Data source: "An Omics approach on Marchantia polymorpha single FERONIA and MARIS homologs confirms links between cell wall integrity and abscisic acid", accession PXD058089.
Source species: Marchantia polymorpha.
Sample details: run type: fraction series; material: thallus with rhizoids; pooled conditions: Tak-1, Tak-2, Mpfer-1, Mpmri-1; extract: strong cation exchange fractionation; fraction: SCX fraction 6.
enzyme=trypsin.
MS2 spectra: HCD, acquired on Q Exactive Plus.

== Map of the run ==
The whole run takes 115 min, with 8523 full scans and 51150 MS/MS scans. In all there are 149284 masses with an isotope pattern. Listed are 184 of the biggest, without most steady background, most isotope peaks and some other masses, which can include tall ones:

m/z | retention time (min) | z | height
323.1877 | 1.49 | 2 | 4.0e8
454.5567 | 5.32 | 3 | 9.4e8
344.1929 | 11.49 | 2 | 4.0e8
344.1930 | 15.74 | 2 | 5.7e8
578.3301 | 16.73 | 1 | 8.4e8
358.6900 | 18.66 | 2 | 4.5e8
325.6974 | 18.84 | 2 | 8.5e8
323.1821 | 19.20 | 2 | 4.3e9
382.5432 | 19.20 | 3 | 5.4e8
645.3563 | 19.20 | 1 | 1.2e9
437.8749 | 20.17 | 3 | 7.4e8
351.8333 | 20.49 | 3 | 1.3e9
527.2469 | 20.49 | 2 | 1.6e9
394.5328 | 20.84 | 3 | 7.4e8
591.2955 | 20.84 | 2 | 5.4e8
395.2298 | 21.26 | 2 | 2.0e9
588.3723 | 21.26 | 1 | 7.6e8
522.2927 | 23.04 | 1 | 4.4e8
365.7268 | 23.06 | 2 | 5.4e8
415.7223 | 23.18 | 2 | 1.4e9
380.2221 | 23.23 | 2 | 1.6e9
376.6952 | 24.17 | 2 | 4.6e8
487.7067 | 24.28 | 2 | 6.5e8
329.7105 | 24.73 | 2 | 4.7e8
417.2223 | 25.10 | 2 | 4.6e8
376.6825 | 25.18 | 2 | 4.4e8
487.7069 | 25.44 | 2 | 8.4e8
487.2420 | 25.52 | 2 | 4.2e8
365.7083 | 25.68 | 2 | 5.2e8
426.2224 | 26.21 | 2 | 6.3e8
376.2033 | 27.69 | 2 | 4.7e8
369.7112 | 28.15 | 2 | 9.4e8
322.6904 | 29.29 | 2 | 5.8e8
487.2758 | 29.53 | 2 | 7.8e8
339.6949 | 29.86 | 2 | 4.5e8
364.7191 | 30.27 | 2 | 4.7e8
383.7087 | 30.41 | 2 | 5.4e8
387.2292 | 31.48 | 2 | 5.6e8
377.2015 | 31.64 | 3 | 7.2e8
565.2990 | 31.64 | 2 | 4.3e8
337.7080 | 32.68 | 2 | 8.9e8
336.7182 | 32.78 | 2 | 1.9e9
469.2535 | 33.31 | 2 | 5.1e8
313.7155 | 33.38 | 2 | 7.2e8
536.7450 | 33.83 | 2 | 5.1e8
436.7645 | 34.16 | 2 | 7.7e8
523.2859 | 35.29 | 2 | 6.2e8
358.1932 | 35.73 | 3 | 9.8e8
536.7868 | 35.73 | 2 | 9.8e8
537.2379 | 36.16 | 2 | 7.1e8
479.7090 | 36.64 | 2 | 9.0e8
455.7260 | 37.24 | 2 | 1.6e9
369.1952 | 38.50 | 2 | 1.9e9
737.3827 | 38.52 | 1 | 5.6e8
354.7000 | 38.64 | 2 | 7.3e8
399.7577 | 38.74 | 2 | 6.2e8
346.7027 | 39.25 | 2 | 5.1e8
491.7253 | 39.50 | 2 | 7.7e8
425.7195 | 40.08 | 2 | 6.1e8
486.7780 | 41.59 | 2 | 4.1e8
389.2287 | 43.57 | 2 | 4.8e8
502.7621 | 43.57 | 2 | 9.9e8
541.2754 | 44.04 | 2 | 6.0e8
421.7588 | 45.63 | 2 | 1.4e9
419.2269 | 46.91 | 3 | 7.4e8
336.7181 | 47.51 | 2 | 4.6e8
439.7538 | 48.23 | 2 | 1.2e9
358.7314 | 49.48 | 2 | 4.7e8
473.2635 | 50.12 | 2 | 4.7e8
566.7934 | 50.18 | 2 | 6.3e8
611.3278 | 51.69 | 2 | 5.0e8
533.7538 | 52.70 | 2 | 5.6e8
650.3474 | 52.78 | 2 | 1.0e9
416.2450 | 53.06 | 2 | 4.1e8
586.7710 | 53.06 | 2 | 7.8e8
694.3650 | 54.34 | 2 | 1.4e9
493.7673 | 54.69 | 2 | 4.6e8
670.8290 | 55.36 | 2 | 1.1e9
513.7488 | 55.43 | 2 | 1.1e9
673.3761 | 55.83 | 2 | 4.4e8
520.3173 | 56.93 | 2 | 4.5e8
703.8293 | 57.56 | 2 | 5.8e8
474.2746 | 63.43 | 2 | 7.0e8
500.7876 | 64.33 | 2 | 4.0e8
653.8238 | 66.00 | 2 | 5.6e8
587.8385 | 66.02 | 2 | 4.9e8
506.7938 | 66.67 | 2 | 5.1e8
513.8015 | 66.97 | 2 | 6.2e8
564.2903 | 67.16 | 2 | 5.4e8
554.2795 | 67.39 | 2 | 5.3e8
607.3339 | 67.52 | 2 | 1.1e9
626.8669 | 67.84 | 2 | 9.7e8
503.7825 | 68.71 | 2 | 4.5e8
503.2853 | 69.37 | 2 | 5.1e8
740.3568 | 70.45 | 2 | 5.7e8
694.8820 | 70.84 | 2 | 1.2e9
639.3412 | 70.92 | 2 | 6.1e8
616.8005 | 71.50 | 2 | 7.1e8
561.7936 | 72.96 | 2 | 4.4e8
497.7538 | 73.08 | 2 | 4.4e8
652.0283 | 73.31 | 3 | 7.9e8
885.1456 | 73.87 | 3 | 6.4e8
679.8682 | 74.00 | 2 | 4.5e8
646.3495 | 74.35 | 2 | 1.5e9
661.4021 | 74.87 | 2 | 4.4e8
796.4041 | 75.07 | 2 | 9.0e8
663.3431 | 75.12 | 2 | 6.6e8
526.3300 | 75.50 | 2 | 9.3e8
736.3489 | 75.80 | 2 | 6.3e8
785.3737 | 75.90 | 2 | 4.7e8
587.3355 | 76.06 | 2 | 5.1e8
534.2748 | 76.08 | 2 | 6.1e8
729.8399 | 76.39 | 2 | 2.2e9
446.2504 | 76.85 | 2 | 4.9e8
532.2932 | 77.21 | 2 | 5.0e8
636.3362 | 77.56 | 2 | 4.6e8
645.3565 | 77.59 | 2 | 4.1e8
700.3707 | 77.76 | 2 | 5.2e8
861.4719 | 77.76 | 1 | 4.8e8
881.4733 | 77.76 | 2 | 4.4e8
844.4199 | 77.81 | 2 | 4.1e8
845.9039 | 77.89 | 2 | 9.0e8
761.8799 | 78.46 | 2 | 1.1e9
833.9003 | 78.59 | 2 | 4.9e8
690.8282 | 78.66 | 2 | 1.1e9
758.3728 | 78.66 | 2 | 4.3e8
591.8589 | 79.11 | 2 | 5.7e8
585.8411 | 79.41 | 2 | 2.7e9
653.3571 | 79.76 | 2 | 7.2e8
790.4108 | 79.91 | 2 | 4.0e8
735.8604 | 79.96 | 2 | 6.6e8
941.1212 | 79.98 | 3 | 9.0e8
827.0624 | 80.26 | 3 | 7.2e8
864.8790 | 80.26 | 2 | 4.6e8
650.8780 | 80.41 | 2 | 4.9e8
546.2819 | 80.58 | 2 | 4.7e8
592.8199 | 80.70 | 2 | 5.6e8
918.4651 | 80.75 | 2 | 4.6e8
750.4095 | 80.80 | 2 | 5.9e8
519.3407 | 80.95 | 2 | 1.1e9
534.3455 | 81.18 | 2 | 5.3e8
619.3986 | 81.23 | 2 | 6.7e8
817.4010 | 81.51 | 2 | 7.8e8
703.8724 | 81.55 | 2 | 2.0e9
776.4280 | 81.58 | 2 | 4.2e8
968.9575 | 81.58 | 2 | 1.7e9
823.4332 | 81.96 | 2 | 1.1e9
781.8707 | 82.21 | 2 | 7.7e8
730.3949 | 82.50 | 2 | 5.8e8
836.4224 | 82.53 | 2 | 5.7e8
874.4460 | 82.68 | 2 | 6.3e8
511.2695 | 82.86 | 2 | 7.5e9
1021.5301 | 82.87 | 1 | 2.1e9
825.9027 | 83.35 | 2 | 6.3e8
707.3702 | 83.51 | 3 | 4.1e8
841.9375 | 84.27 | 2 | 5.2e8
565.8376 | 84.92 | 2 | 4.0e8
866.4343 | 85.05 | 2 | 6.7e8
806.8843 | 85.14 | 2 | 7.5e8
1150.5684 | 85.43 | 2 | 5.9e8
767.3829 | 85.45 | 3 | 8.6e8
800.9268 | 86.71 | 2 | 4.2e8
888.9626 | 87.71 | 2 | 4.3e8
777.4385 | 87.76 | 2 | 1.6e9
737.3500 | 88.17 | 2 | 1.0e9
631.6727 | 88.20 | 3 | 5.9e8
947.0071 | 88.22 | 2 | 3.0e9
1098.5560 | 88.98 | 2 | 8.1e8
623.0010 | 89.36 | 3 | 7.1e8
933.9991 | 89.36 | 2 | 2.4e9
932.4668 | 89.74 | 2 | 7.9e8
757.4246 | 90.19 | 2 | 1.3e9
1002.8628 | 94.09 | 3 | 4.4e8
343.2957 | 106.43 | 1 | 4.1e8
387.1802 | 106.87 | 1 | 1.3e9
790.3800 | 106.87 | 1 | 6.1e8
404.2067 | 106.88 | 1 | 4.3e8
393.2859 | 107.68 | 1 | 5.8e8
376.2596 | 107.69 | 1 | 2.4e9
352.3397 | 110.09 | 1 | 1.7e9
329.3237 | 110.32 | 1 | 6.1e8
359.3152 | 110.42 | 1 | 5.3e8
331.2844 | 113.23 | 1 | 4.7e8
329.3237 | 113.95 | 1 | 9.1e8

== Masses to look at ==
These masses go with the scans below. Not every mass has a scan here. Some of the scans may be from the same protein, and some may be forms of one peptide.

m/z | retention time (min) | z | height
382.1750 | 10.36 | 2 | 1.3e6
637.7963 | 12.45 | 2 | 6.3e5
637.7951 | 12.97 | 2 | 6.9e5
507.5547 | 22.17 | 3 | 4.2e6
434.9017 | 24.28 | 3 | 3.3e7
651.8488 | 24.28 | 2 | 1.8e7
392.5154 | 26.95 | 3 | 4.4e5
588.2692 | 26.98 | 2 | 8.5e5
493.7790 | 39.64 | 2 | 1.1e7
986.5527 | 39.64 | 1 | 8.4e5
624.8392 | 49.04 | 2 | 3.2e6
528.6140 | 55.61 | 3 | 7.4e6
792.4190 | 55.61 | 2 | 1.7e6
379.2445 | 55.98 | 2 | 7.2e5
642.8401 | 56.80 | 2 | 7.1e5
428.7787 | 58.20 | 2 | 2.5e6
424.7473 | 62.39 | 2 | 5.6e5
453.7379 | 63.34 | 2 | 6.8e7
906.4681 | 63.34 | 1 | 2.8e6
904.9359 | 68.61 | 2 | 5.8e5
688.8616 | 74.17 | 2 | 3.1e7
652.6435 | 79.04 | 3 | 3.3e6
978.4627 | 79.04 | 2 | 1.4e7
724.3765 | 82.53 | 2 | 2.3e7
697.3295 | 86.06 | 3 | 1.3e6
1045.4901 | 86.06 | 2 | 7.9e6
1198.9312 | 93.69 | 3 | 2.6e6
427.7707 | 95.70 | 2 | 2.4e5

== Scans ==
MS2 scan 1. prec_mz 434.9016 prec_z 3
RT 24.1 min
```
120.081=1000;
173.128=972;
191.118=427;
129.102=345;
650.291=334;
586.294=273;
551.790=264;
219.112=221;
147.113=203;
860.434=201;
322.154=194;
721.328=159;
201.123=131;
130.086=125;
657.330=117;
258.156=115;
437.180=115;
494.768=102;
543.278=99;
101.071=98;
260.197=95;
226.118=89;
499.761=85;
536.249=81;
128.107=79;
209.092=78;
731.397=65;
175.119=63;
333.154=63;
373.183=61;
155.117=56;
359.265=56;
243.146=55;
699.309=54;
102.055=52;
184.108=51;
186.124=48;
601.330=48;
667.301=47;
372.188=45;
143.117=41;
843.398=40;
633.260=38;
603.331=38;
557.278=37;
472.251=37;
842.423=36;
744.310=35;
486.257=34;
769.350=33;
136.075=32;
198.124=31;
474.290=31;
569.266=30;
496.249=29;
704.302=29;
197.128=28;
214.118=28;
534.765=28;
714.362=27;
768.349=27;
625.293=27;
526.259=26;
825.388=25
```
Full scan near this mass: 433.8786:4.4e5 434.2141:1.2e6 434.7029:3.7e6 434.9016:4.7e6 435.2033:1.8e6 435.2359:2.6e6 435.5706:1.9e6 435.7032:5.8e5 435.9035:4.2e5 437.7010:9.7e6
ID: TVNKEQEDVLK (very strong, 99%)
Peak identities: {"101.071": "Q immonium", "102.055": "E immonium", "129.102": "y1-H2O", "130.086": "y1-NH3", "147.113": "y1", "173.128": "a2", "201.123": "b2", "260.197": "y2", "359.265": "y3", "372.188": "internal-NKE", "474.290": "y4", "486.257": "y8-NH3^2", "494.768": "y8^2", "543.278": "y9-NH3^2", "551.790": "y9^2", "603.331": "y5", "714.362": "y6-NH3", "731.397": "y6", "842.423": "y7-H2O", "860.434": "y7"}
Likely also present: FANVDM[Oxidation]R (2+), giving y1 175.119, b2 219.112, y2 322.154, b3 333.154, y3 437.180, y4 536.249, y5 650.291, y6 721.328

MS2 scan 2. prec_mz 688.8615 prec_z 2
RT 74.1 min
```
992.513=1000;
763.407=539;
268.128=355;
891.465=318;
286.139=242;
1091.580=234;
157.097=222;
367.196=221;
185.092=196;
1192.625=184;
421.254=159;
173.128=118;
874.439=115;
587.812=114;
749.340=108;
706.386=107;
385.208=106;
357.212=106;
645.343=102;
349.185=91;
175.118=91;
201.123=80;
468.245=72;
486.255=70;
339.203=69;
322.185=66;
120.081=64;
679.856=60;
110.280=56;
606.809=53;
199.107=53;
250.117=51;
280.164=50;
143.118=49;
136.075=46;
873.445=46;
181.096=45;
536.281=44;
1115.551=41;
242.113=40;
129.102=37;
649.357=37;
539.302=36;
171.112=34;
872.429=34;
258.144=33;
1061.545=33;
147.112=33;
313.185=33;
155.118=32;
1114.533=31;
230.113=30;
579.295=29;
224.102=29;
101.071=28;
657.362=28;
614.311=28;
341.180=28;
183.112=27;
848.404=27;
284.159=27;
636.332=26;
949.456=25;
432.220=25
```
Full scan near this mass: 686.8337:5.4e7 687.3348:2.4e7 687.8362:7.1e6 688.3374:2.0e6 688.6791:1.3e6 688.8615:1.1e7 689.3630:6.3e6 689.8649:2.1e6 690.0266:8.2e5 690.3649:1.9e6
ID: SPTVTQGGLDVFR (very strong, 99%)
Peak identities: {"101.071": "Q immonium", "120.081": "F immonium", "143.118": "internal-GL-CO", "157.097": "a2", "171.112": "internal-GL", "173.128": "internal-TV-CO", "175.118": "y1", "181.096": "internal-PT-H2O", "183.112": "internal-TV-H2O", "185.092": "b2", "199.107": "internal-PT", "201.123": "internal-TV", "230.113": "internal-TQ", "258.144": "a3", "268.128": "b3-H2O", "286.139": "b3", "322.185": "y2", "367.196": "b4-H2O", "385.208": "b4", "421.254": "y3", "468.245": "b5-H2O", "486.255": "b5", "536.281": "y4", "587.812": "y11-H2O^2", "614.311": "b6", "636.332": "y12-H2O^2", "645.343": "y12^2", "679.856": "parent-H2O^2", "706.386": "y6", "763.407": "y7", "874.439": "y8-NH3", "891.465": "y8", "992.513": "y9", "1091.580": "y10", "1192.625": "y11"}
Likely also present: DKLESLEGIETVSTEEQR (3+), giving b3 357.212, y3 432.220, y6 749.340, y7 848.404, b8 872.429, y8 949.456

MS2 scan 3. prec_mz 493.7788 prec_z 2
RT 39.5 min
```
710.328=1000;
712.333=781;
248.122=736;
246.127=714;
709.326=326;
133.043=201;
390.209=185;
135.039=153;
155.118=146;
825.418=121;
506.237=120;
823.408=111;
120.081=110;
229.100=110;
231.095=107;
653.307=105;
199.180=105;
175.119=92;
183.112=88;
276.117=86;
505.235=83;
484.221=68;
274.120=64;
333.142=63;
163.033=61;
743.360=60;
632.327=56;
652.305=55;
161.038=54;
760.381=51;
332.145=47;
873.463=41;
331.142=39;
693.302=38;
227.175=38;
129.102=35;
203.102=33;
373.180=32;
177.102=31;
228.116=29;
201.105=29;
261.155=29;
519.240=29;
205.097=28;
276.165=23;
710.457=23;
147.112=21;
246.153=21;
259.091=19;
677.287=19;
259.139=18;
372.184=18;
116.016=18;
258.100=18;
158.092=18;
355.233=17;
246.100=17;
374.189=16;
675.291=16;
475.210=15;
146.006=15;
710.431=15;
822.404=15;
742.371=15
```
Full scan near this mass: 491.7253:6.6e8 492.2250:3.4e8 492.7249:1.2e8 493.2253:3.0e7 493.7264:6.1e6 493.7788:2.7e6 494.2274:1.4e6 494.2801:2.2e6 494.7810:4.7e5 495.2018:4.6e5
ID: ILQIEENK (strong, 90%)
Peak identities: {"129.102": "y1-H2O", "147.112": "y1", "199.180": "a2", "227.175": "b2", "261.155": "y2", "355.233": "b3", "372.184": "y3-H2O", "519.240": "y4", "632.327": "y5", "742.371": "y6-H2O", "743.360": "y6-NH3", "760.381": "y6", "873.463": "y7"}

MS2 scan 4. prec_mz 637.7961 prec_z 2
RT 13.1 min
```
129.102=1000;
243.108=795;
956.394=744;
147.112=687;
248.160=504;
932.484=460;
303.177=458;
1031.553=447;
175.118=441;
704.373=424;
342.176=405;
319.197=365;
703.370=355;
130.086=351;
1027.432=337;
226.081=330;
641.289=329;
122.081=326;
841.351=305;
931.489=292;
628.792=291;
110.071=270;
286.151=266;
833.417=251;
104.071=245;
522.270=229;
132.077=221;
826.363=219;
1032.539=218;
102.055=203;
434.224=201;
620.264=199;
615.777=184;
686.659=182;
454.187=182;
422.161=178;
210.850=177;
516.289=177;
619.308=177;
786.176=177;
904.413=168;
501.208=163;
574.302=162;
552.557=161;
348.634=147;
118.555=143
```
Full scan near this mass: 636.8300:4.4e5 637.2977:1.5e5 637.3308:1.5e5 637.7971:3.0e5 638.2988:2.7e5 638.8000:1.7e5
ID: REPEEAEDATK (very strong, 99%)
Peak identities: {"102.055": "E immonium", "129.102": "y1-H2O", "130.086": "y1-NH3", "147.112": "y1", "248.160": "y2", "286.151": "b2", "319.197": "y3", "434.224": "y4", "628.792": "parent-H2O^2", "641.289": "b5", "956.394": "b8", "1027.432": "b9"}

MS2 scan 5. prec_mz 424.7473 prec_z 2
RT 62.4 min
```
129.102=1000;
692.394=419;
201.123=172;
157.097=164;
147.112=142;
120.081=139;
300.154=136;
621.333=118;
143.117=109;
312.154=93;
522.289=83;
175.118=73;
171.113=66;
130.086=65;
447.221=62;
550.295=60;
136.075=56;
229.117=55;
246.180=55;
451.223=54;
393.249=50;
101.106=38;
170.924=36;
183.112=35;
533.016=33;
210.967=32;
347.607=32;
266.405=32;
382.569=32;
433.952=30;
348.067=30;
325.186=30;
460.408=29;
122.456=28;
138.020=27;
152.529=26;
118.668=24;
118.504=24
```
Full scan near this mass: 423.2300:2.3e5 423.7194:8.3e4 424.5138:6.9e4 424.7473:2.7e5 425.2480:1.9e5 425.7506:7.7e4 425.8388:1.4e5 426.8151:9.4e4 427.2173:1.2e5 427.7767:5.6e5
ID: GVGIEFVK (very strong, 98%)
Peak identities: {"101.106": "K immonium", "120.081": "F immonium", "129.102": "a2", "130.086": "y1-NH3", "143.117": "internal-GI-CO", "147.112": "y1", "157.097": "b2", "171.113": "internal-GI", "246.180": "y2", "300.154": "internal-GIE", "393.249": "y3", "447.221": "internal-GIEF", "522.289": "y4", "692.394": "y6"}

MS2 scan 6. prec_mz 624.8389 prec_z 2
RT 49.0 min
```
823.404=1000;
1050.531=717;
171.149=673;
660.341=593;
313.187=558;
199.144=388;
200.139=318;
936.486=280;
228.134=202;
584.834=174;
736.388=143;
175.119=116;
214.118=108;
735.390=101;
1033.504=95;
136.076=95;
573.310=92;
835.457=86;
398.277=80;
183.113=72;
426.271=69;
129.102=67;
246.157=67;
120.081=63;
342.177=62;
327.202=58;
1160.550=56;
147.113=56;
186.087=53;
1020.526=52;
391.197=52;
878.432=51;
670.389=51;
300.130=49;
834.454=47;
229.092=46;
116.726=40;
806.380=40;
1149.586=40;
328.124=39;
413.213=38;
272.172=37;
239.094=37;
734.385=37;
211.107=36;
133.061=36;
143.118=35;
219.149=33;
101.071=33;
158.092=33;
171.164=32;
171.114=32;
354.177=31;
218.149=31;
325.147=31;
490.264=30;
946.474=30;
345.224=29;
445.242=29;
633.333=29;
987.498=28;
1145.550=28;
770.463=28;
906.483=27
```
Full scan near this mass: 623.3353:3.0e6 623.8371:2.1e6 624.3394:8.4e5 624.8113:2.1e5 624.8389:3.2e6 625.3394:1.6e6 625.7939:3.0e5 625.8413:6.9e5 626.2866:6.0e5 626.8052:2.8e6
ID: VVNLYSNNVAR (very strong, 99%)
Peak identities: {"136.076": "Y immonium", "143.118": "internal-VA-CO", "158.092": "y1-NH3", "171.114": "internal-VA", "171.149": "a2", "175.119": "y1", "199.144": "b2", "200.139": "internal-NL-CO", "214.118": "internal-VN", "228.134": "internal-NL", "229.092": "internal-NN", "246.157": "y2", "313.187": "b3", "327.202": "internal-VNL", "345.224": "y3", "391.197": "internal-NLY", "398.277": "a4", "426.271": "b4", "490.264": "internal-VNLY", "573.310": "y5", "660.341": "y6", "806.380": "y7-NH3", "823.404": "y7", "936.486": "y8", "1033.504": "y9-NH3", "1050.531": "y9"}

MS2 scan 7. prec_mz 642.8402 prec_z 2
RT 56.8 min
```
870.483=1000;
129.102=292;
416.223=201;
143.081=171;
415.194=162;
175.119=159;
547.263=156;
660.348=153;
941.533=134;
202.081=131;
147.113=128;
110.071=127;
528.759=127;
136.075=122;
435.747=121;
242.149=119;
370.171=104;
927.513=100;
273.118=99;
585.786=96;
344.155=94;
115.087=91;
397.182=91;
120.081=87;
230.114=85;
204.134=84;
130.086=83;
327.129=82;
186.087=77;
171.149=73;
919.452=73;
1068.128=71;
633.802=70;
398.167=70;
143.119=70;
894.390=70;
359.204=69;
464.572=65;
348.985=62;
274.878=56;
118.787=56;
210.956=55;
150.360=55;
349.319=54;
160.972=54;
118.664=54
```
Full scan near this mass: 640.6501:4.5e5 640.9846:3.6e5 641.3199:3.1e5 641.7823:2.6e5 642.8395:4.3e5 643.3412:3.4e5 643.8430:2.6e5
ID: AASNAPLLMGPSR (very strong, 99%)
Peak identities: {"115.087": "a2", "143.081": "b2", "175.119": "y1", "186.087": "internal-NA", "202.081": "internal-SN", "230.114": "b3", "273.118": "internal-ASN", "327.129": "b4-NH3", "344.155": "b4", "359.204": "y3", "370.171": "internal-SNAP", "397.182": "b5-H2O", "398.167": "b5-NH3", "415.194": "b5", "416.223": "y4", "435.747": "y8^2", "547.263": "y5", "660.348": "y6", "870.483": "y8", "941.533": "y9"}

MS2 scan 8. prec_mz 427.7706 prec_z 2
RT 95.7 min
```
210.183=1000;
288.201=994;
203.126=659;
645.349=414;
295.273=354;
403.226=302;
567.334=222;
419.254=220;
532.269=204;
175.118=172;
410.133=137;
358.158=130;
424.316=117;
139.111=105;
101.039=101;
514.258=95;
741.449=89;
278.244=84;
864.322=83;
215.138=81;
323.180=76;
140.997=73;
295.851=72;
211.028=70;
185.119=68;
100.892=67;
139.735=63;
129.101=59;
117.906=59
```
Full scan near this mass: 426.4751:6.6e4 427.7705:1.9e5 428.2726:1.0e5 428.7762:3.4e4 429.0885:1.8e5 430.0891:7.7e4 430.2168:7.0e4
ID: none found

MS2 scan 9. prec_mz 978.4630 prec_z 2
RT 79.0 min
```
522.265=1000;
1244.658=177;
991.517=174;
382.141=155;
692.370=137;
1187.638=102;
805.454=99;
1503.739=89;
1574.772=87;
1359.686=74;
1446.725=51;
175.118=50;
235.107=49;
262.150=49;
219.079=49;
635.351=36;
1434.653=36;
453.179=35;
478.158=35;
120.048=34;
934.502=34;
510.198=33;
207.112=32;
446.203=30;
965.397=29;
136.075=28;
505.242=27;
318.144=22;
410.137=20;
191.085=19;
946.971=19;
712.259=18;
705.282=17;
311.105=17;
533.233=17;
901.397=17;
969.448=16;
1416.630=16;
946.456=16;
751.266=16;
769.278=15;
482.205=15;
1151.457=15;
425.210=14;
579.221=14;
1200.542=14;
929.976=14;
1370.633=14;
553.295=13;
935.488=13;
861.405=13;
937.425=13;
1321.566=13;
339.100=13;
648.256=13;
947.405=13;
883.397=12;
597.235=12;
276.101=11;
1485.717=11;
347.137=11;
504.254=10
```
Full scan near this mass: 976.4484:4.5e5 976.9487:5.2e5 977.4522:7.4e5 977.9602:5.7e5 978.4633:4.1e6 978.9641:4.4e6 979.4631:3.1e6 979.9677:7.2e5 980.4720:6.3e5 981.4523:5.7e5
ID: AYM[Oxidation]AGSDGPVGELGIPYSR (very strong, 99%)
Peak identities: {"136.075": "Y immonium", "175.118": "y1", "191.085": "internal-M[Oxidation]A-CO", "207.112": "a2", "219.079": "internal-M[Oxidation]A", "235.107": "b2", "262.150": "y2", "276.101": "internal-M[Oxidation]AG", "311.105": "internal-YM[Oxidation]", "318.144": "b3-CH4SO", "382.141": "b3", "425.210": "y3", "446.203": "b5-CH4SO", "453.179": "b4", "482.205": "a5", "504.254": "y4-H2O", "505.242": "y4-NH3", "510.198": "b5", "522.265": "y4", "533.233": "b6-CH4SO", "553.295": "internal-PVGELG", "579.221": "b6-H2O", "597.235": "b6", "635.351": "y5", "648.256": "b7-CH4SO", "692.370": "y6", "705.282": "b8-CH4SO", "712.259": "b7", "751.266": "b8-H2O", "769.278": "b8", "805.454": "y7", "861.405": "y17^2", "901.397": "b10-CH4SO", "934.502": "y8", "946.456": "parent-CH4SO^2", "965.397": "b10", "969.448": "parent-H2O^2", "991.517": "y9", "1151.457": "b12", "1187.638": "y11", "1200.542": "b13-CH4SO", "1244.658": "y12", "1321.566": "b14", "1359.686": "y13", "1416.630": "b15-H2O", "1434.653": "b15", "1446.725": "y14", "1485.717": "y15-H2O", "1503.739": "y15", "1574.772": "y16"}

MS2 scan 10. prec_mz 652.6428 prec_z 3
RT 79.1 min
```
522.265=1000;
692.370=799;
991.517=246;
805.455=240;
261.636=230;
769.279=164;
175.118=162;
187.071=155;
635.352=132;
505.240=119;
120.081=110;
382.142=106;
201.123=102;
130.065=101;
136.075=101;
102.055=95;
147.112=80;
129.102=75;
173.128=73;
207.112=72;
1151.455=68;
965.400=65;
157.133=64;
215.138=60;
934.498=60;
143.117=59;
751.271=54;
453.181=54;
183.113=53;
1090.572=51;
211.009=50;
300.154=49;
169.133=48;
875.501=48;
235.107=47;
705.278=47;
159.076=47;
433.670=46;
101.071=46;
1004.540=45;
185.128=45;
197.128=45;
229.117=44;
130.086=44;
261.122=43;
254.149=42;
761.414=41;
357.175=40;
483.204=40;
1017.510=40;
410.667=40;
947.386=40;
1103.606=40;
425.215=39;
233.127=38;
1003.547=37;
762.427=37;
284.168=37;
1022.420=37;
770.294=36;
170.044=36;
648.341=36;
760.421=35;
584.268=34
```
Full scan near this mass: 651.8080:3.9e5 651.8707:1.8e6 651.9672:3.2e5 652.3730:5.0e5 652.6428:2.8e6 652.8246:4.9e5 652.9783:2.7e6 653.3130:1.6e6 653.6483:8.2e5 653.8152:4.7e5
Same neutral mass as scan 9, in a different charge state and at about the same time. The peaks in common include scan 9's y1, y3, y4, y5, y6, y7, y8 and y9.
ID: AYM[Oxidation]AGSDGPVGELGIPYSR (very strong, 99%)
Peak identities: {"102.055": "E immonium", "136.075": "Y immonium", "159.076": "internal-GE-CO", "169.133": "internal-PV-CO", "175.118": "y1", "187.071": "internal-GE", "197.128": "internal-PV", "207.112": "a2", "233.127": "internal-PY-CO", "235.107": "b2", "254.149": "internal-GPV", "261.122": "internal-PY", "261.636": "y4^2", "300.154": "internal-GEL", "357.175": "internal-GELG", "382.142": "b3", "425.215": "y3", "453.181": "b4", "505.240": "y4-NH3", "522.265": "y4", "635.352": "y5", "692.370": "y6", "705.278": "b8-CH4SO", "751.271": "b8-H2O", "769.279": "b8", "805.455": "y7", "934.498": "y8", "947.386": "b10-H2O", "965.400": "b10", "991.517": "y9", "1022.420": "b11", "1151.455": "b12"}

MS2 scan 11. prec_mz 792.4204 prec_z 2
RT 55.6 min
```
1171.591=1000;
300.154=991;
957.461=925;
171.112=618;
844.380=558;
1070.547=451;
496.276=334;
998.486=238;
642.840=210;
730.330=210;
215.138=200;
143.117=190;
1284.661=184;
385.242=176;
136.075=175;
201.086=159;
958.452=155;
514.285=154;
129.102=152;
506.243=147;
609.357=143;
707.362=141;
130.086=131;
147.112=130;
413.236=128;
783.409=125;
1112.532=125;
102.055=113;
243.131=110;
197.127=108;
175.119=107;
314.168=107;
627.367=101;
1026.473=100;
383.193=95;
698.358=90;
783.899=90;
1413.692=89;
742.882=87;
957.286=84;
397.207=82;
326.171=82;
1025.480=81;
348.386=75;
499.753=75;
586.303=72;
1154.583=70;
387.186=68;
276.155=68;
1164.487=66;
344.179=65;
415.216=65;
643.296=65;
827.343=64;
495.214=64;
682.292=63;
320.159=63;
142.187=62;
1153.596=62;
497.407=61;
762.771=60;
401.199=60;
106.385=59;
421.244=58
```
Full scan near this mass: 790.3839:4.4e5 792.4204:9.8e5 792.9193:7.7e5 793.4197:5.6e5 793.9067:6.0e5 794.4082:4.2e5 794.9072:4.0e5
ID: VAEITILNSHTEEK (very strong, 99%)
Peak identities: {"102.055": "E immonium", "129.102": "y1-H2O", "130.086": "y1-NH3", "143.117": "a2", "147.112": "y1", "171.112": "b2", "197.127": "internal-IT-H2O", "201.086": "internal-AE", "215.138": "internal-IT", "243.131": "internal-EI", "276.155": "y2", "300.154": "b3", "314.168": "internal-AEI", "326.171": "internal-EIT-H2O", "344.179": "internal-EIT", "385.242": "a4", "387.186": "y3-H2O", "413.236": "b4", "415.216": "internal-AEIT", "496.276": "b5-H2O", "506.243": "y4", "514.285": "b5", "586.303": "y10^2", "609.357": "b6-H2O", "627.367": "b6", "642.840": "y11^2", "643.296": "y5", "698.358": "y12-H2O^2", "707.362": "y12^2", "730.330": "y6", "742.882": "y13^2", "783.409": "parent-H2O^2", "783.899": "parent-NH3^2", "827.343": "y7-NH3", "844.380": "y7", "957.461": "y8", "1070.547": "y9", "1171.591": "y10", "1284.661": "y11"}

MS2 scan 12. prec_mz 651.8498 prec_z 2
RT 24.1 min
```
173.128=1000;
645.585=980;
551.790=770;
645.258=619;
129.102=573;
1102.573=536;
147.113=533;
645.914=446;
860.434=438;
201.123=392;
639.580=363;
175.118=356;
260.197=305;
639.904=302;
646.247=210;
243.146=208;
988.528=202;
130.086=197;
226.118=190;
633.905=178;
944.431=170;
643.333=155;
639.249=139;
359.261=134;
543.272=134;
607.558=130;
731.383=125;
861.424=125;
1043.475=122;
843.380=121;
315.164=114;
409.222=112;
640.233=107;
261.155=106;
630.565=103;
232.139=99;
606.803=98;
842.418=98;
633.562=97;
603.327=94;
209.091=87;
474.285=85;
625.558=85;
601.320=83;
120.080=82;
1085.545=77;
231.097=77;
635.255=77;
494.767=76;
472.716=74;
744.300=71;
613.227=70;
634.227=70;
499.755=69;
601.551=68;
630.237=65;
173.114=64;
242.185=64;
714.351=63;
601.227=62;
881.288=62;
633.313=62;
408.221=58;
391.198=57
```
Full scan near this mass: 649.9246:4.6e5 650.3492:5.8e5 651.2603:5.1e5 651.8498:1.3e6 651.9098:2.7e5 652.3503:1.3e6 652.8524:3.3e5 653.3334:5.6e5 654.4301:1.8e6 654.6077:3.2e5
The same neutral mass as scan 1, in a different charge state and at about the same time. Shared peaks include scan 1's y2, y3, y4, y5, y6, y7, y8^2 and y9^2.
ID: TVNKEQEDVLK (very strong, 99%)
Peak identities: {"129.102": "y1-H2O", "130.086": "y1-NH3", "147.113": "y1", "173.128": "a2", "201.123": "b2", "242.185": "y2-H2O", "243.146": "internal-NK", "260.197": "y2", "315.164": "b3", "359.261": "y3", "472.716": "b8^2", "474.285": "y4", "494.767": "y8^2", "543.272": "y9-NH3^2", "551.790": "y9^2", "601.320": "y10^2", "603.327": "y5", "643.333": "parent-NH3^2", "731.383": "y6", "842.418": "y7-H2O", "860.434": "y7", "944.431": "b8", "988.528": "y8", "1085.545": "y9-NH3", "1102.573": "y9"}

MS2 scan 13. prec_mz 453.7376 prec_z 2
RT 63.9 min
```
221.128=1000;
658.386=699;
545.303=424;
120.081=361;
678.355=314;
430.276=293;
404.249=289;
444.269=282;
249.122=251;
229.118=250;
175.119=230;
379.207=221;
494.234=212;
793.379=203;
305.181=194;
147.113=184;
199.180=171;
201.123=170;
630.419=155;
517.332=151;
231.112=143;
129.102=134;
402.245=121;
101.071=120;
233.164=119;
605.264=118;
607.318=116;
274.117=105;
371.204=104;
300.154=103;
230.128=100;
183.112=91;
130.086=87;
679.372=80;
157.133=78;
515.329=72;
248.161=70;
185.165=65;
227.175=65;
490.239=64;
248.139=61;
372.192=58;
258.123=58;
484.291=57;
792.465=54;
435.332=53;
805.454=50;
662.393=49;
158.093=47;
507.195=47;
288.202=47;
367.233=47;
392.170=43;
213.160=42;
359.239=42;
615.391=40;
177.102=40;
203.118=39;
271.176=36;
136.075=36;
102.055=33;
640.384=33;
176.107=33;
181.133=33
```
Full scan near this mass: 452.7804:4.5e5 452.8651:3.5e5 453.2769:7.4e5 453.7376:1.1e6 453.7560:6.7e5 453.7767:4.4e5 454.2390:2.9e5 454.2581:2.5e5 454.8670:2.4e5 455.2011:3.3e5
ID: LDAIDFGR (very strong, 99%)
Peak identities: {"120.081": "F immonium", "158.093": "y1-NH3", "175.119": "y1", "201.123": "a2", "229.118": "b2", "300.154": "b3", "379.207": "y3", "494.234": "y4", "607.318": "y5", "678.355": "y6", "793.379": "y7"}
Likely also present: QFLIVGTK (2+), giving y1 147.113, y2 248.161, y3 305.181, y4 404.249, y5 517.332, y6 630.419, b6 658.386

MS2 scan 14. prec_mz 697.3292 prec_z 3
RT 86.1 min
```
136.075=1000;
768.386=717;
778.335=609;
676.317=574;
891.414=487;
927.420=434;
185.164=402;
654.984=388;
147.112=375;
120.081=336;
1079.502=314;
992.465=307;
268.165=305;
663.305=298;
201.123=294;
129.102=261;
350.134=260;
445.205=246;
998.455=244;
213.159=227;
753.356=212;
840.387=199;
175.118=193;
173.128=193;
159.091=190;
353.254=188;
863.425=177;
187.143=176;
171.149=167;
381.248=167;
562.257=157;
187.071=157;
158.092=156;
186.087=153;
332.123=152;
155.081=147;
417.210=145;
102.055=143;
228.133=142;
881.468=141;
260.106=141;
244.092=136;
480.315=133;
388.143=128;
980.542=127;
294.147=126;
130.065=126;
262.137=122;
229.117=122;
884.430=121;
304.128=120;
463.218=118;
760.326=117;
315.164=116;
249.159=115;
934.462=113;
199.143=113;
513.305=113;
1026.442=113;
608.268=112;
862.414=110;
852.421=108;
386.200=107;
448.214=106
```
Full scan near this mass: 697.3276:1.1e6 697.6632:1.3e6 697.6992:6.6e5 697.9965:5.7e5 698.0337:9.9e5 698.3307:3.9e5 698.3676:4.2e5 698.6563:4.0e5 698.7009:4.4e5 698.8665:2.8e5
ID: EGYLYSLNASTLDTNWDK (very strong, 99%)
Peak identities: {"102.055": "a1", "129.102": "y1-H2O", "136.075": "Y immonium", "147.112": "y1", "159.091": "W immonium", "187.071": "b2", "262.137": "y2", "315.164": "internal-SLN", "332.123": "b3-H2O", "350.134": "b3", "386.200": "internal-SLNA", "445.205": "b4-H2O", "448.214": "y3", "463.218": "b4", "562.257": "y4", "608.268": "b5-H2O", "663.305": "y5", "760.326": "y6-H2O", "778.335": "y6", "862.414": "y15-NH3^2", "891.414": "y7", "992.465": "y8", "1079.502": "y9"}

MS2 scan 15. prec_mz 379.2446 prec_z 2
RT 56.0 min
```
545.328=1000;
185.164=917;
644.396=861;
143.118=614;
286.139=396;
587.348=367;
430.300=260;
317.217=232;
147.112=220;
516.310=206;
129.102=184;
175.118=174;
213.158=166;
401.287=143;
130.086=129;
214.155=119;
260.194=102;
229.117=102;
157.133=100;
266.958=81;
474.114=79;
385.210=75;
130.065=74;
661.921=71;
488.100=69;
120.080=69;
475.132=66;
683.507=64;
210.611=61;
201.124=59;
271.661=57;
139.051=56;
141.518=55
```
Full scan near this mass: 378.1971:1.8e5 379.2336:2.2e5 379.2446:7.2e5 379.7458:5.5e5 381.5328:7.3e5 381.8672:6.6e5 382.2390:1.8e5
ID: IVDLGLK (very strong, 99%)
Peak identities: {"129.102": "y1-H2O", "130.086": "y1-NH3", "147.112": "y1", "185.164": "a2", "201.124": "internal-DL-CO", "213.158": "b2", "229.117": "internal-DL", "260.194": "y2", "286.139": "internal-DLG", "317.217": "y3", "430.300": "y4", "545.328": "y5", "644.396": "y6"}

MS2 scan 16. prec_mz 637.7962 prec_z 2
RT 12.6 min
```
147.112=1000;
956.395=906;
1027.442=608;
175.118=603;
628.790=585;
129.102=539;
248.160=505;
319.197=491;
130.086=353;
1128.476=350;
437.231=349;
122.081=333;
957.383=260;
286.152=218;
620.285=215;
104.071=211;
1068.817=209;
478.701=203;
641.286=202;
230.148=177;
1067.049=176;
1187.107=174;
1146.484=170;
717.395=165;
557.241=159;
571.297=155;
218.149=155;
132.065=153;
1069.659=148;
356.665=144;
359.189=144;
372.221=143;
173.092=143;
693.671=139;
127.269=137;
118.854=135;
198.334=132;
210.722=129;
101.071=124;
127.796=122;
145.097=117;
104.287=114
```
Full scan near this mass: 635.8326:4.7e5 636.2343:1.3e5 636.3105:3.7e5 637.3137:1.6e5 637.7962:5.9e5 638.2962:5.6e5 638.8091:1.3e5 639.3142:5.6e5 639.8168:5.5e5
The same precursor as scan 4. The peaks in common include that scan's b2, b5, b8, b9, y1, y2 and y3.
ID: REPEEAEDATK (very strong, 99%)
Peak identities: {"129.102": "y1-H2O", "130.086": "y1-NH3", "145.097": "internal-AT-CO", "147.112": "y1", "173.092": "internal-AT", "230.148": "y2-H2O", "248.160": "y2", "286.152": "b2", "319.197": "y3", "356.665": "b6^2", "478.701": "b8^2", "628.790": "parent-H2O^2", "641.286": "b5", "956.395": "b8", "1027.442": "b9", "1128.476": "b10"}

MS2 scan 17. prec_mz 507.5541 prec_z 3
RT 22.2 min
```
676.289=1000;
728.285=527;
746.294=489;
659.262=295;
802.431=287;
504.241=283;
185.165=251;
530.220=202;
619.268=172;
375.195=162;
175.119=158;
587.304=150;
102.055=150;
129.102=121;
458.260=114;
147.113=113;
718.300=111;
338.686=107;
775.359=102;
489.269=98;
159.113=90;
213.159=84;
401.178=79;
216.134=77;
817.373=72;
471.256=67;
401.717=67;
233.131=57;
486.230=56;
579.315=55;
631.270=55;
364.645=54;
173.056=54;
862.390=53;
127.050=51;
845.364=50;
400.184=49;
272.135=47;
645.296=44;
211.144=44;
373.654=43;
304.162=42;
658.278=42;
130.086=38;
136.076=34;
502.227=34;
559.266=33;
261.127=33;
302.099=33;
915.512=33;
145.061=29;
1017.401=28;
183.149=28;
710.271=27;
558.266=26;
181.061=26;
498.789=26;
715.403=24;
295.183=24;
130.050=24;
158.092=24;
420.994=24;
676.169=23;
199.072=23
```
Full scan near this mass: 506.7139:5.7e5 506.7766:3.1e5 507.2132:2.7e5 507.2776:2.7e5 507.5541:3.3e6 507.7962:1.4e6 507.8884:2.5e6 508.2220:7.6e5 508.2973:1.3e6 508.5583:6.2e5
ID: RDEEESVGDEAER (very strong, 99%)
Peak identities: {"102.055": "E immonium", "145.061": "internal-GD-CO", "158.092": "y1-NH3", "173.056": "internal-GD", "175.119": "y1", "272.135": "b2", "302.099": "internal-GDE", "304.162": "y2", "364.645": "b6-H2O^2", "373.654": "b6^2", "375.195": "y3", "401.178": "b3", "486.230": "y4-H2O", "502.227": "a4", "504.241": "y4", "530.220": "b4", "619.268": "y5", "631.270": "a5", "658.278": "y6-H2O", "659.262": "b5", "676.289": "y6", "718.300": "a6", "728.285": "b6-H2O", "746.294": "b6", "775.359": "y7", "817.373": "a7", "845.364": "b7", "862.390": "y8"}
Likely also present: VLSKPDVEK (2+), giving y1 147.113, b2 213.159, y5 587.304, y6 715.403, y7 802.431, y8 915.512

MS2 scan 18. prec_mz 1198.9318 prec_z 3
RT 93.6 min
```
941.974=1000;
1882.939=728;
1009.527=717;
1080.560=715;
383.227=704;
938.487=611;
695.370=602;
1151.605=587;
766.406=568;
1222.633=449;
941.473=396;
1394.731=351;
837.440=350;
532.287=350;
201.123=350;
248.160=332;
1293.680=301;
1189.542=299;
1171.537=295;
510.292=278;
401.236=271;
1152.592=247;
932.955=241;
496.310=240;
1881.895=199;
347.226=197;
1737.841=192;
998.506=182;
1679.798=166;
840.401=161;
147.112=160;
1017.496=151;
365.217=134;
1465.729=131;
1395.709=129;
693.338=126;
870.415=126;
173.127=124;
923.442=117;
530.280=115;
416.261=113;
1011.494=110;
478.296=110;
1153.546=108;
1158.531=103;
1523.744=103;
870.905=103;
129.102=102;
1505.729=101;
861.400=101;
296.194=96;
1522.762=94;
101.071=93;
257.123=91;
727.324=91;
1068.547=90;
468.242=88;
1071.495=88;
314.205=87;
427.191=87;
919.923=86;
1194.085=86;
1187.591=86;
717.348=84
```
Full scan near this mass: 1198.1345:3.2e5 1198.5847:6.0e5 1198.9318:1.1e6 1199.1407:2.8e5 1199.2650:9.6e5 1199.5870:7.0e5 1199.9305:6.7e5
ID: ILSSEYFTM[Oxidation]TPELQTVSQQTAAAAATAAGQYVTK at M+1 (very strong, 98%)
Peak identities: {"101.071": "Q immonium", "129.102": "y1-H2O", "147.112": "y1", "173.127": "internal-LS-CO", "201.123": "internal-LS", "248.160": "y2", "257.123": "internal-QQ", "296.194": "b3-H2O", "314.205": "b3", "347.226": "y3", "383.227": "b4-H2O", "401.236": "b4", "468.242": "internal-PELQ", "510.292": "y4", "530.280": "b5", "693.338": "b6", "695.370": "y6", "766.406": "y7", "837.440": "y8", "840.401": "b7", "923.442": "b8-H2O", "938.487": "y9", "941.473": "b8", "1009.527": "y10", "1080.560": "y11", "1151.605": "y12", "1171.537": "b10-H2O", "1189.542": "b10", "1222.633": "y13", "1293.680": "y14", "1394.731": "y15", "1505.729": "y16-NH3", "1522.762": "y16", "1523.744": "y29-H2O^2"}

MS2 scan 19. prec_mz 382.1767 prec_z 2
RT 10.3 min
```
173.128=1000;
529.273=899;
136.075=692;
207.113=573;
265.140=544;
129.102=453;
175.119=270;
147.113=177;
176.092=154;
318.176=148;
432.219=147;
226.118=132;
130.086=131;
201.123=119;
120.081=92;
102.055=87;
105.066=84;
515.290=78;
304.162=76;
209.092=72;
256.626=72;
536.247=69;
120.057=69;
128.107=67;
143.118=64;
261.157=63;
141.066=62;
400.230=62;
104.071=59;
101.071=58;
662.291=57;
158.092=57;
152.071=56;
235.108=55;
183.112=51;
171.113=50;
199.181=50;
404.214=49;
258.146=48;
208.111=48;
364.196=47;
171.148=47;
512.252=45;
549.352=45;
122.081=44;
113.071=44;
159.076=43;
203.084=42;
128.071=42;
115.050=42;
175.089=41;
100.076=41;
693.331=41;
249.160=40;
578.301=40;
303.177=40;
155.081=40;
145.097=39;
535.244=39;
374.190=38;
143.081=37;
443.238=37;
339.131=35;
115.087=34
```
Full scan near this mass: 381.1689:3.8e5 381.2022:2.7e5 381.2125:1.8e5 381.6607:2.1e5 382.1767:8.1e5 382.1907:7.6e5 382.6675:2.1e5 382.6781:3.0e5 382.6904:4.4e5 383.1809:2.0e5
ID: no reliable match

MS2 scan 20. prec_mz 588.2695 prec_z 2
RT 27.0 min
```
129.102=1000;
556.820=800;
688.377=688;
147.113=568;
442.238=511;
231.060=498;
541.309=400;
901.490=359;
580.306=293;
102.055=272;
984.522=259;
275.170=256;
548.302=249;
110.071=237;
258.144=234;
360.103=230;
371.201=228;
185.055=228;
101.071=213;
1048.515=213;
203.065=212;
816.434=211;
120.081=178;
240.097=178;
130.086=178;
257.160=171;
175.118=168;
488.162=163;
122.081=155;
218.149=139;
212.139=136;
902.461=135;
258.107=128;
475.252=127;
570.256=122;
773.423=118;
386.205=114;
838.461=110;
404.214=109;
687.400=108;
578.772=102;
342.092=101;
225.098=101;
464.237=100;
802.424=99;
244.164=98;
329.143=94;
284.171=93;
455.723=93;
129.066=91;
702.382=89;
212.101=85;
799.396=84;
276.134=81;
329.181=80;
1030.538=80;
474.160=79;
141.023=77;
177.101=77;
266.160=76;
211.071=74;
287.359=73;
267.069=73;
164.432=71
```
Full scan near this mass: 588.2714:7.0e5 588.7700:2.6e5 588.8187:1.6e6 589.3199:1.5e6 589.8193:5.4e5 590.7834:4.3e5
ID: DDEQFVASHK (very strong, 99%)
Peak identities: {"101.071": "Q immonium", "102.055": "E immonium", "110.071": "H immonium", "120.081": "F immonium", "129.102": "y1-H2O", "130.086": "y1-NH3", "147.113": "y1", "203.065": "a2", "231.060": "b2", "258.144": "internal-VAS", "266.160": "y2-H2O", "284.171": "y2", "342.092": "b3-H2O", "360.103": "b3", "371.201": "y3", "442.238": "y4", "464.237": "y8-H2O^2", "488.162": "b4", "541.309": "y5", "688.377": "y6", "816.434": "y7"}
Likely also present: KM[Oxidation]VDVLAEQK (2+), giving y2 275.170, b2 276.134, y3 404.214, y4 475.252, y6 687.400, b6 702.382, b7 773.423, y7 802.424, b8 902.461

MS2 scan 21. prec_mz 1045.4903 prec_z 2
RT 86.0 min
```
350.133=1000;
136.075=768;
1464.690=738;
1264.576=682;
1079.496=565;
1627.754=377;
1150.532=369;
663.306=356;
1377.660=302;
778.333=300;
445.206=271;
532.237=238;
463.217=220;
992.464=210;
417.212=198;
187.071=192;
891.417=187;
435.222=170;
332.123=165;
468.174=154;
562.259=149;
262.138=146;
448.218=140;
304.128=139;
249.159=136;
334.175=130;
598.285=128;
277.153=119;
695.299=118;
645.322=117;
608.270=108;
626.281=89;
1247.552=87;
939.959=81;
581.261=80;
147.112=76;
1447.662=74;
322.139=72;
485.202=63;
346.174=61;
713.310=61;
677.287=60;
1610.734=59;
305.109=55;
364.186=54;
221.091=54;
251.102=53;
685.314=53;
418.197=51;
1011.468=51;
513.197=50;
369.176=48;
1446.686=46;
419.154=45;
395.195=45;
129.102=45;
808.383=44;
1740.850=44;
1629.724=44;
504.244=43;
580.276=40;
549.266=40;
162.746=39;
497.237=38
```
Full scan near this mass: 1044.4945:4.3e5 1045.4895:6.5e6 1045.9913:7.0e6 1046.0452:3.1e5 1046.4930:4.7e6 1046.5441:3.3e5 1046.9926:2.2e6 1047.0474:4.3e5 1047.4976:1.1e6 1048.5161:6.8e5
Same neutral mass as scan 14, in a different charge state and at about the same time. Recurring here: that scan's y2, y3, y4, y5, y6, y7, y8 and y9.
ID: EGYLYSLNASTLDTNWDK (very strong, 99%)
Peak identities: {"129.102": "y1-H2O", "136.075": "Y immonium", "147.112": "y1", "187.071": "b2", "221.091": "internal-GY", "249.159": "internal-YL-CO", "251.102": "internal-YS", "262.138": "y2", "277.153": "internal-YL", "322.139": "a3", "332.123": "b3-H2O", "334.175": "internal-GYL", "346.174": "internal-LYS-H2O", "350.133": "b3", "364.186": "internal-LYS", "435.222": "a4", "445.206": "b4-H2O", "448.218": "y3", "463.217": "b4", "497.237": "internal-GYLY", "562.259": "y4", "598.285": "a5", "608.270": "b5-H2O", "626.281": "b5", "663.306": "y5", "685.314": "a6", "695.299": "b6-H2O", "713.310": "b6", "778.333": "y6", "808.383": "b7-H2O", "891.417": "y7", "992.464": "y8", "1011.468": "b9", "1079.496": "y9", "1150.532": "y10", "1247.552": "y11-NH3", "1264.576": "y11", "1377.660": "y12", "1446.686": "y13-H2O", "1447.662": "y13-NH3", "1464.690": "y13", "1610.734": "y14-NH3", "1627.754": "y14", "1740.850": "y15"}

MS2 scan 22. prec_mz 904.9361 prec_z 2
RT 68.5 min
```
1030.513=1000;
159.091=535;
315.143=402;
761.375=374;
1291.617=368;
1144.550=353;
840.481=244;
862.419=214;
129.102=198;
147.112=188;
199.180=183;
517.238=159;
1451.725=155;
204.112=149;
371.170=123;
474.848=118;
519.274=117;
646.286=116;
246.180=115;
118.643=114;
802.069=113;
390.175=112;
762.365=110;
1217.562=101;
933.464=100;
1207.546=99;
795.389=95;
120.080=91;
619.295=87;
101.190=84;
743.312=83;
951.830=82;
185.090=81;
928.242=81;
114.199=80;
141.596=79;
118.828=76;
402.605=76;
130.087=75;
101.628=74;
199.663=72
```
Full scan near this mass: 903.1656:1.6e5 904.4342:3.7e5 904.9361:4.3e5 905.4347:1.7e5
ID: TTWQFNPATGGQGTDVK at M+1 (very strong, 99%)
Peak identities: {"120.080": "F immonium", "129.102": "y1-H2O", "130.087": "y1-NH3", "147.112": "y1", "159.091": "W immonium", "185.090": "b2-H2O", "246.180": "y2", "315.143": "internal-WQ", "371.170": "b3-H2O", "390.175": "internal-QFN", "517.238": "b4", "519.274": "y5", "646.286": "b5-H2O", "761.375": "y8", "862.419": "y9", "933.464": "y10", "1030.513": "y11", "1144.550": "y12", "1291.617": "y13"}

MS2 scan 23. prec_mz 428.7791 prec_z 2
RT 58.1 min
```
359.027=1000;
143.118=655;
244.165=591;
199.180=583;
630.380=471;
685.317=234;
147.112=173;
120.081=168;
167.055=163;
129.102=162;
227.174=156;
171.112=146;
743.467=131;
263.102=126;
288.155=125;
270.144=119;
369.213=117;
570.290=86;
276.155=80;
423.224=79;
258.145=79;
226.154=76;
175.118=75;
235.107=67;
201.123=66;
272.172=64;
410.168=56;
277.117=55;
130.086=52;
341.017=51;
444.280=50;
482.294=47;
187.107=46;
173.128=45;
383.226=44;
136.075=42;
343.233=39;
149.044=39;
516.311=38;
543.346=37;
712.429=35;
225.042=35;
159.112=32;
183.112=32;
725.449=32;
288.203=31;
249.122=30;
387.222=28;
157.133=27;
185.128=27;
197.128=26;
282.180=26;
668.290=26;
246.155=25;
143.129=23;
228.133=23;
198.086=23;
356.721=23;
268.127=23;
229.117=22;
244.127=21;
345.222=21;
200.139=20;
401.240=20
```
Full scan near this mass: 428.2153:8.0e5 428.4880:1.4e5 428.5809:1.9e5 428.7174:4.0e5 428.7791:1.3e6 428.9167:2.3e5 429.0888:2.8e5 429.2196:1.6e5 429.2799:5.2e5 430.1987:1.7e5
ID: ILSVTVPK (very strong, 99%)
Peak identities: {"129.102": "y1-H2O", "130.086": "y1-NH3", "147.112": "y1", "199.180": "a2", "226.154": "y2-H2O", "227.174": "b2", "244.165": "y2", "270.144": "internal-SVT-H2O", "288.155": "internal-SVT", "343.233": "y3", "387.222": "internal-SVTV", "401.240": "internal-LSVT", "444.280": "y4", "543.346": "y5", "630.380": "y6", "725.449": "y7-H2O", "743.467": "y7"}

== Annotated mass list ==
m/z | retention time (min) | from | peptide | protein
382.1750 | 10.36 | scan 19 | unknown | -
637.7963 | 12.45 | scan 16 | REPEEAEDATK | peptidylprolyl isomerase (A0A176VY03)
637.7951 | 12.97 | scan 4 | REPEEAEDATK | peptidylprolyl isomerase (A0A176VY03)
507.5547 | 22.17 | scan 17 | RDEEESVGDEAER | Caprin-1 dimerization domain-containing protein (A0A2R6WJM5)
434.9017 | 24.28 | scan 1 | TVNKEQEDVLK | Caprin-1 dimerization domain-containing protein (A0A2R6WJM5)
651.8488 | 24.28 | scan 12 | TVNKEQEDVLK | Caprin-1 dimerization domain-containing protein (A0A2R6WJM5)
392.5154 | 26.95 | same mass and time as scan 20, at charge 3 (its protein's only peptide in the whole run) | DDEQFVASHK | Coatomer subunit zeta (A0A176VVI2) (rests on one peptide)
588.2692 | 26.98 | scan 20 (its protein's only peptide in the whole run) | DDEQFVASHK | Coatomer subunit zeta (A0A176VVI2) (rests on one peptide)
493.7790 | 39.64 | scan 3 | ILQIEENK | Caprin-1 dimerization domain-containing protein (A0A2R6WJM5)
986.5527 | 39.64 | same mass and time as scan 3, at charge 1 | ILQIEENK | Caprin-1 dimerization domain-containing protein (A0A2R6WJM5)
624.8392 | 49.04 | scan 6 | VVNLYSNNVAR | peptidylprolyl isomerase (A0A176VY03)
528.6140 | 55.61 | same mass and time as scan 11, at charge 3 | VAEITILNSHTEEK | PsbP C-terminal domain-containing protein (A0AAF6AK13)
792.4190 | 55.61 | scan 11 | VAEITILNSHTEEK | PsbP C-terminal domain-containing protein (A0AAF6AK13)
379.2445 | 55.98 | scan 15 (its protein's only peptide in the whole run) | IVDLGLK | PX domain-containing protein (A0A176VXQ7) (rests on one peptide)
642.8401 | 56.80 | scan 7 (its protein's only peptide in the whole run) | AASNAPLLMGPSR | Pterin-binding domain-containing protein (A0A176W259) (rests on one peptide)
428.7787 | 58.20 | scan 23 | ILSVTVPK | peptidylprolyl isomerase (A0A176VY03)
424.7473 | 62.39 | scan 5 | GVGIEFVK | peptidylprolyl isomerase (A0A176VY03)
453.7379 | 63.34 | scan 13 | LDAIDFGR | peptidylprolyl isomerase (A0A176VY03)
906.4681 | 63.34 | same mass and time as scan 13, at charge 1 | LDAIDFGR | peptidylprolyl isomerase (A0A176VY03)
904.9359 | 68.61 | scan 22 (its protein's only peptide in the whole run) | TTWQFNPATGGQGTDVK at M+1 | Bet v I/Major latex protein domain-containing protein (A0A176W3I3) (rests on one peptide)
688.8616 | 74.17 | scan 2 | SPTVTQGGLDVFR | PsbP C-terminal domain-containing protein (A0AAF6AK13)
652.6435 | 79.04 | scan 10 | AYM[Oxidation]AGSDGPVGELGIPYSR | Caprin-1 dimerization domain-containing protein (A0A2R6WJM5)
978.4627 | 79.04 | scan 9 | AYM[Oxidation]AGSDGPVGELGIPYSR | Caprin-1 dimerization domain-containing protein (A0A2R6WJM5)
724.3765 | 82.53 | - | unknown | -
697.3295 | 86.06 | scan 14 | EGYLYSLNASTLDTNWDK | PsbP C-terminal domain-containing protein (A0AAF6AK13)
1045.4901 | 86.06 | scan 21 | EGYLYSLNASTLDTNWDK | PsbP C-terminal domain-containing protein (A0AAF6AK13)
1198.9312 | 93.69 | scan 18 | ILSSEYFTM[Oxidation]TPELQTVSQQTAAAAATAAGQYVTK at M+1 | Caprin-1 dimerization domain-containing protein (A0A2R6WJM5)
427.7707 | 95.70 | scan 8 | unknown | -

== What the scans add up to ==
- Scans 1, 3, 9, 10, 12, 17 and 18: 5 peptides of Caprin-1 dimerization domain-containing protein (MARPO_0083s0034, A0A2R6WJM5). These scans cover residues 42-49, 54-64, 106-118, 287-305 and 313-346 of its 582 residues.
- Scans 2, 11, 14 and 21: 3 peptides of PsbP C-terminal domain-containing protein (Mp_1g00680, A0AAF6AK13). These scans cover residues 226-239, 254-266 and 276-293 of its 325 residues.
- Scans 4, 5, 6, 13, 16 and 23: 5 peptides of peptidylprolyl isomerase (AXG93_2210s1150, A0A176VY03). These scans cover residues 76-83, 293-300, 338-348, 406-416 and 593-600 of its 601 residues.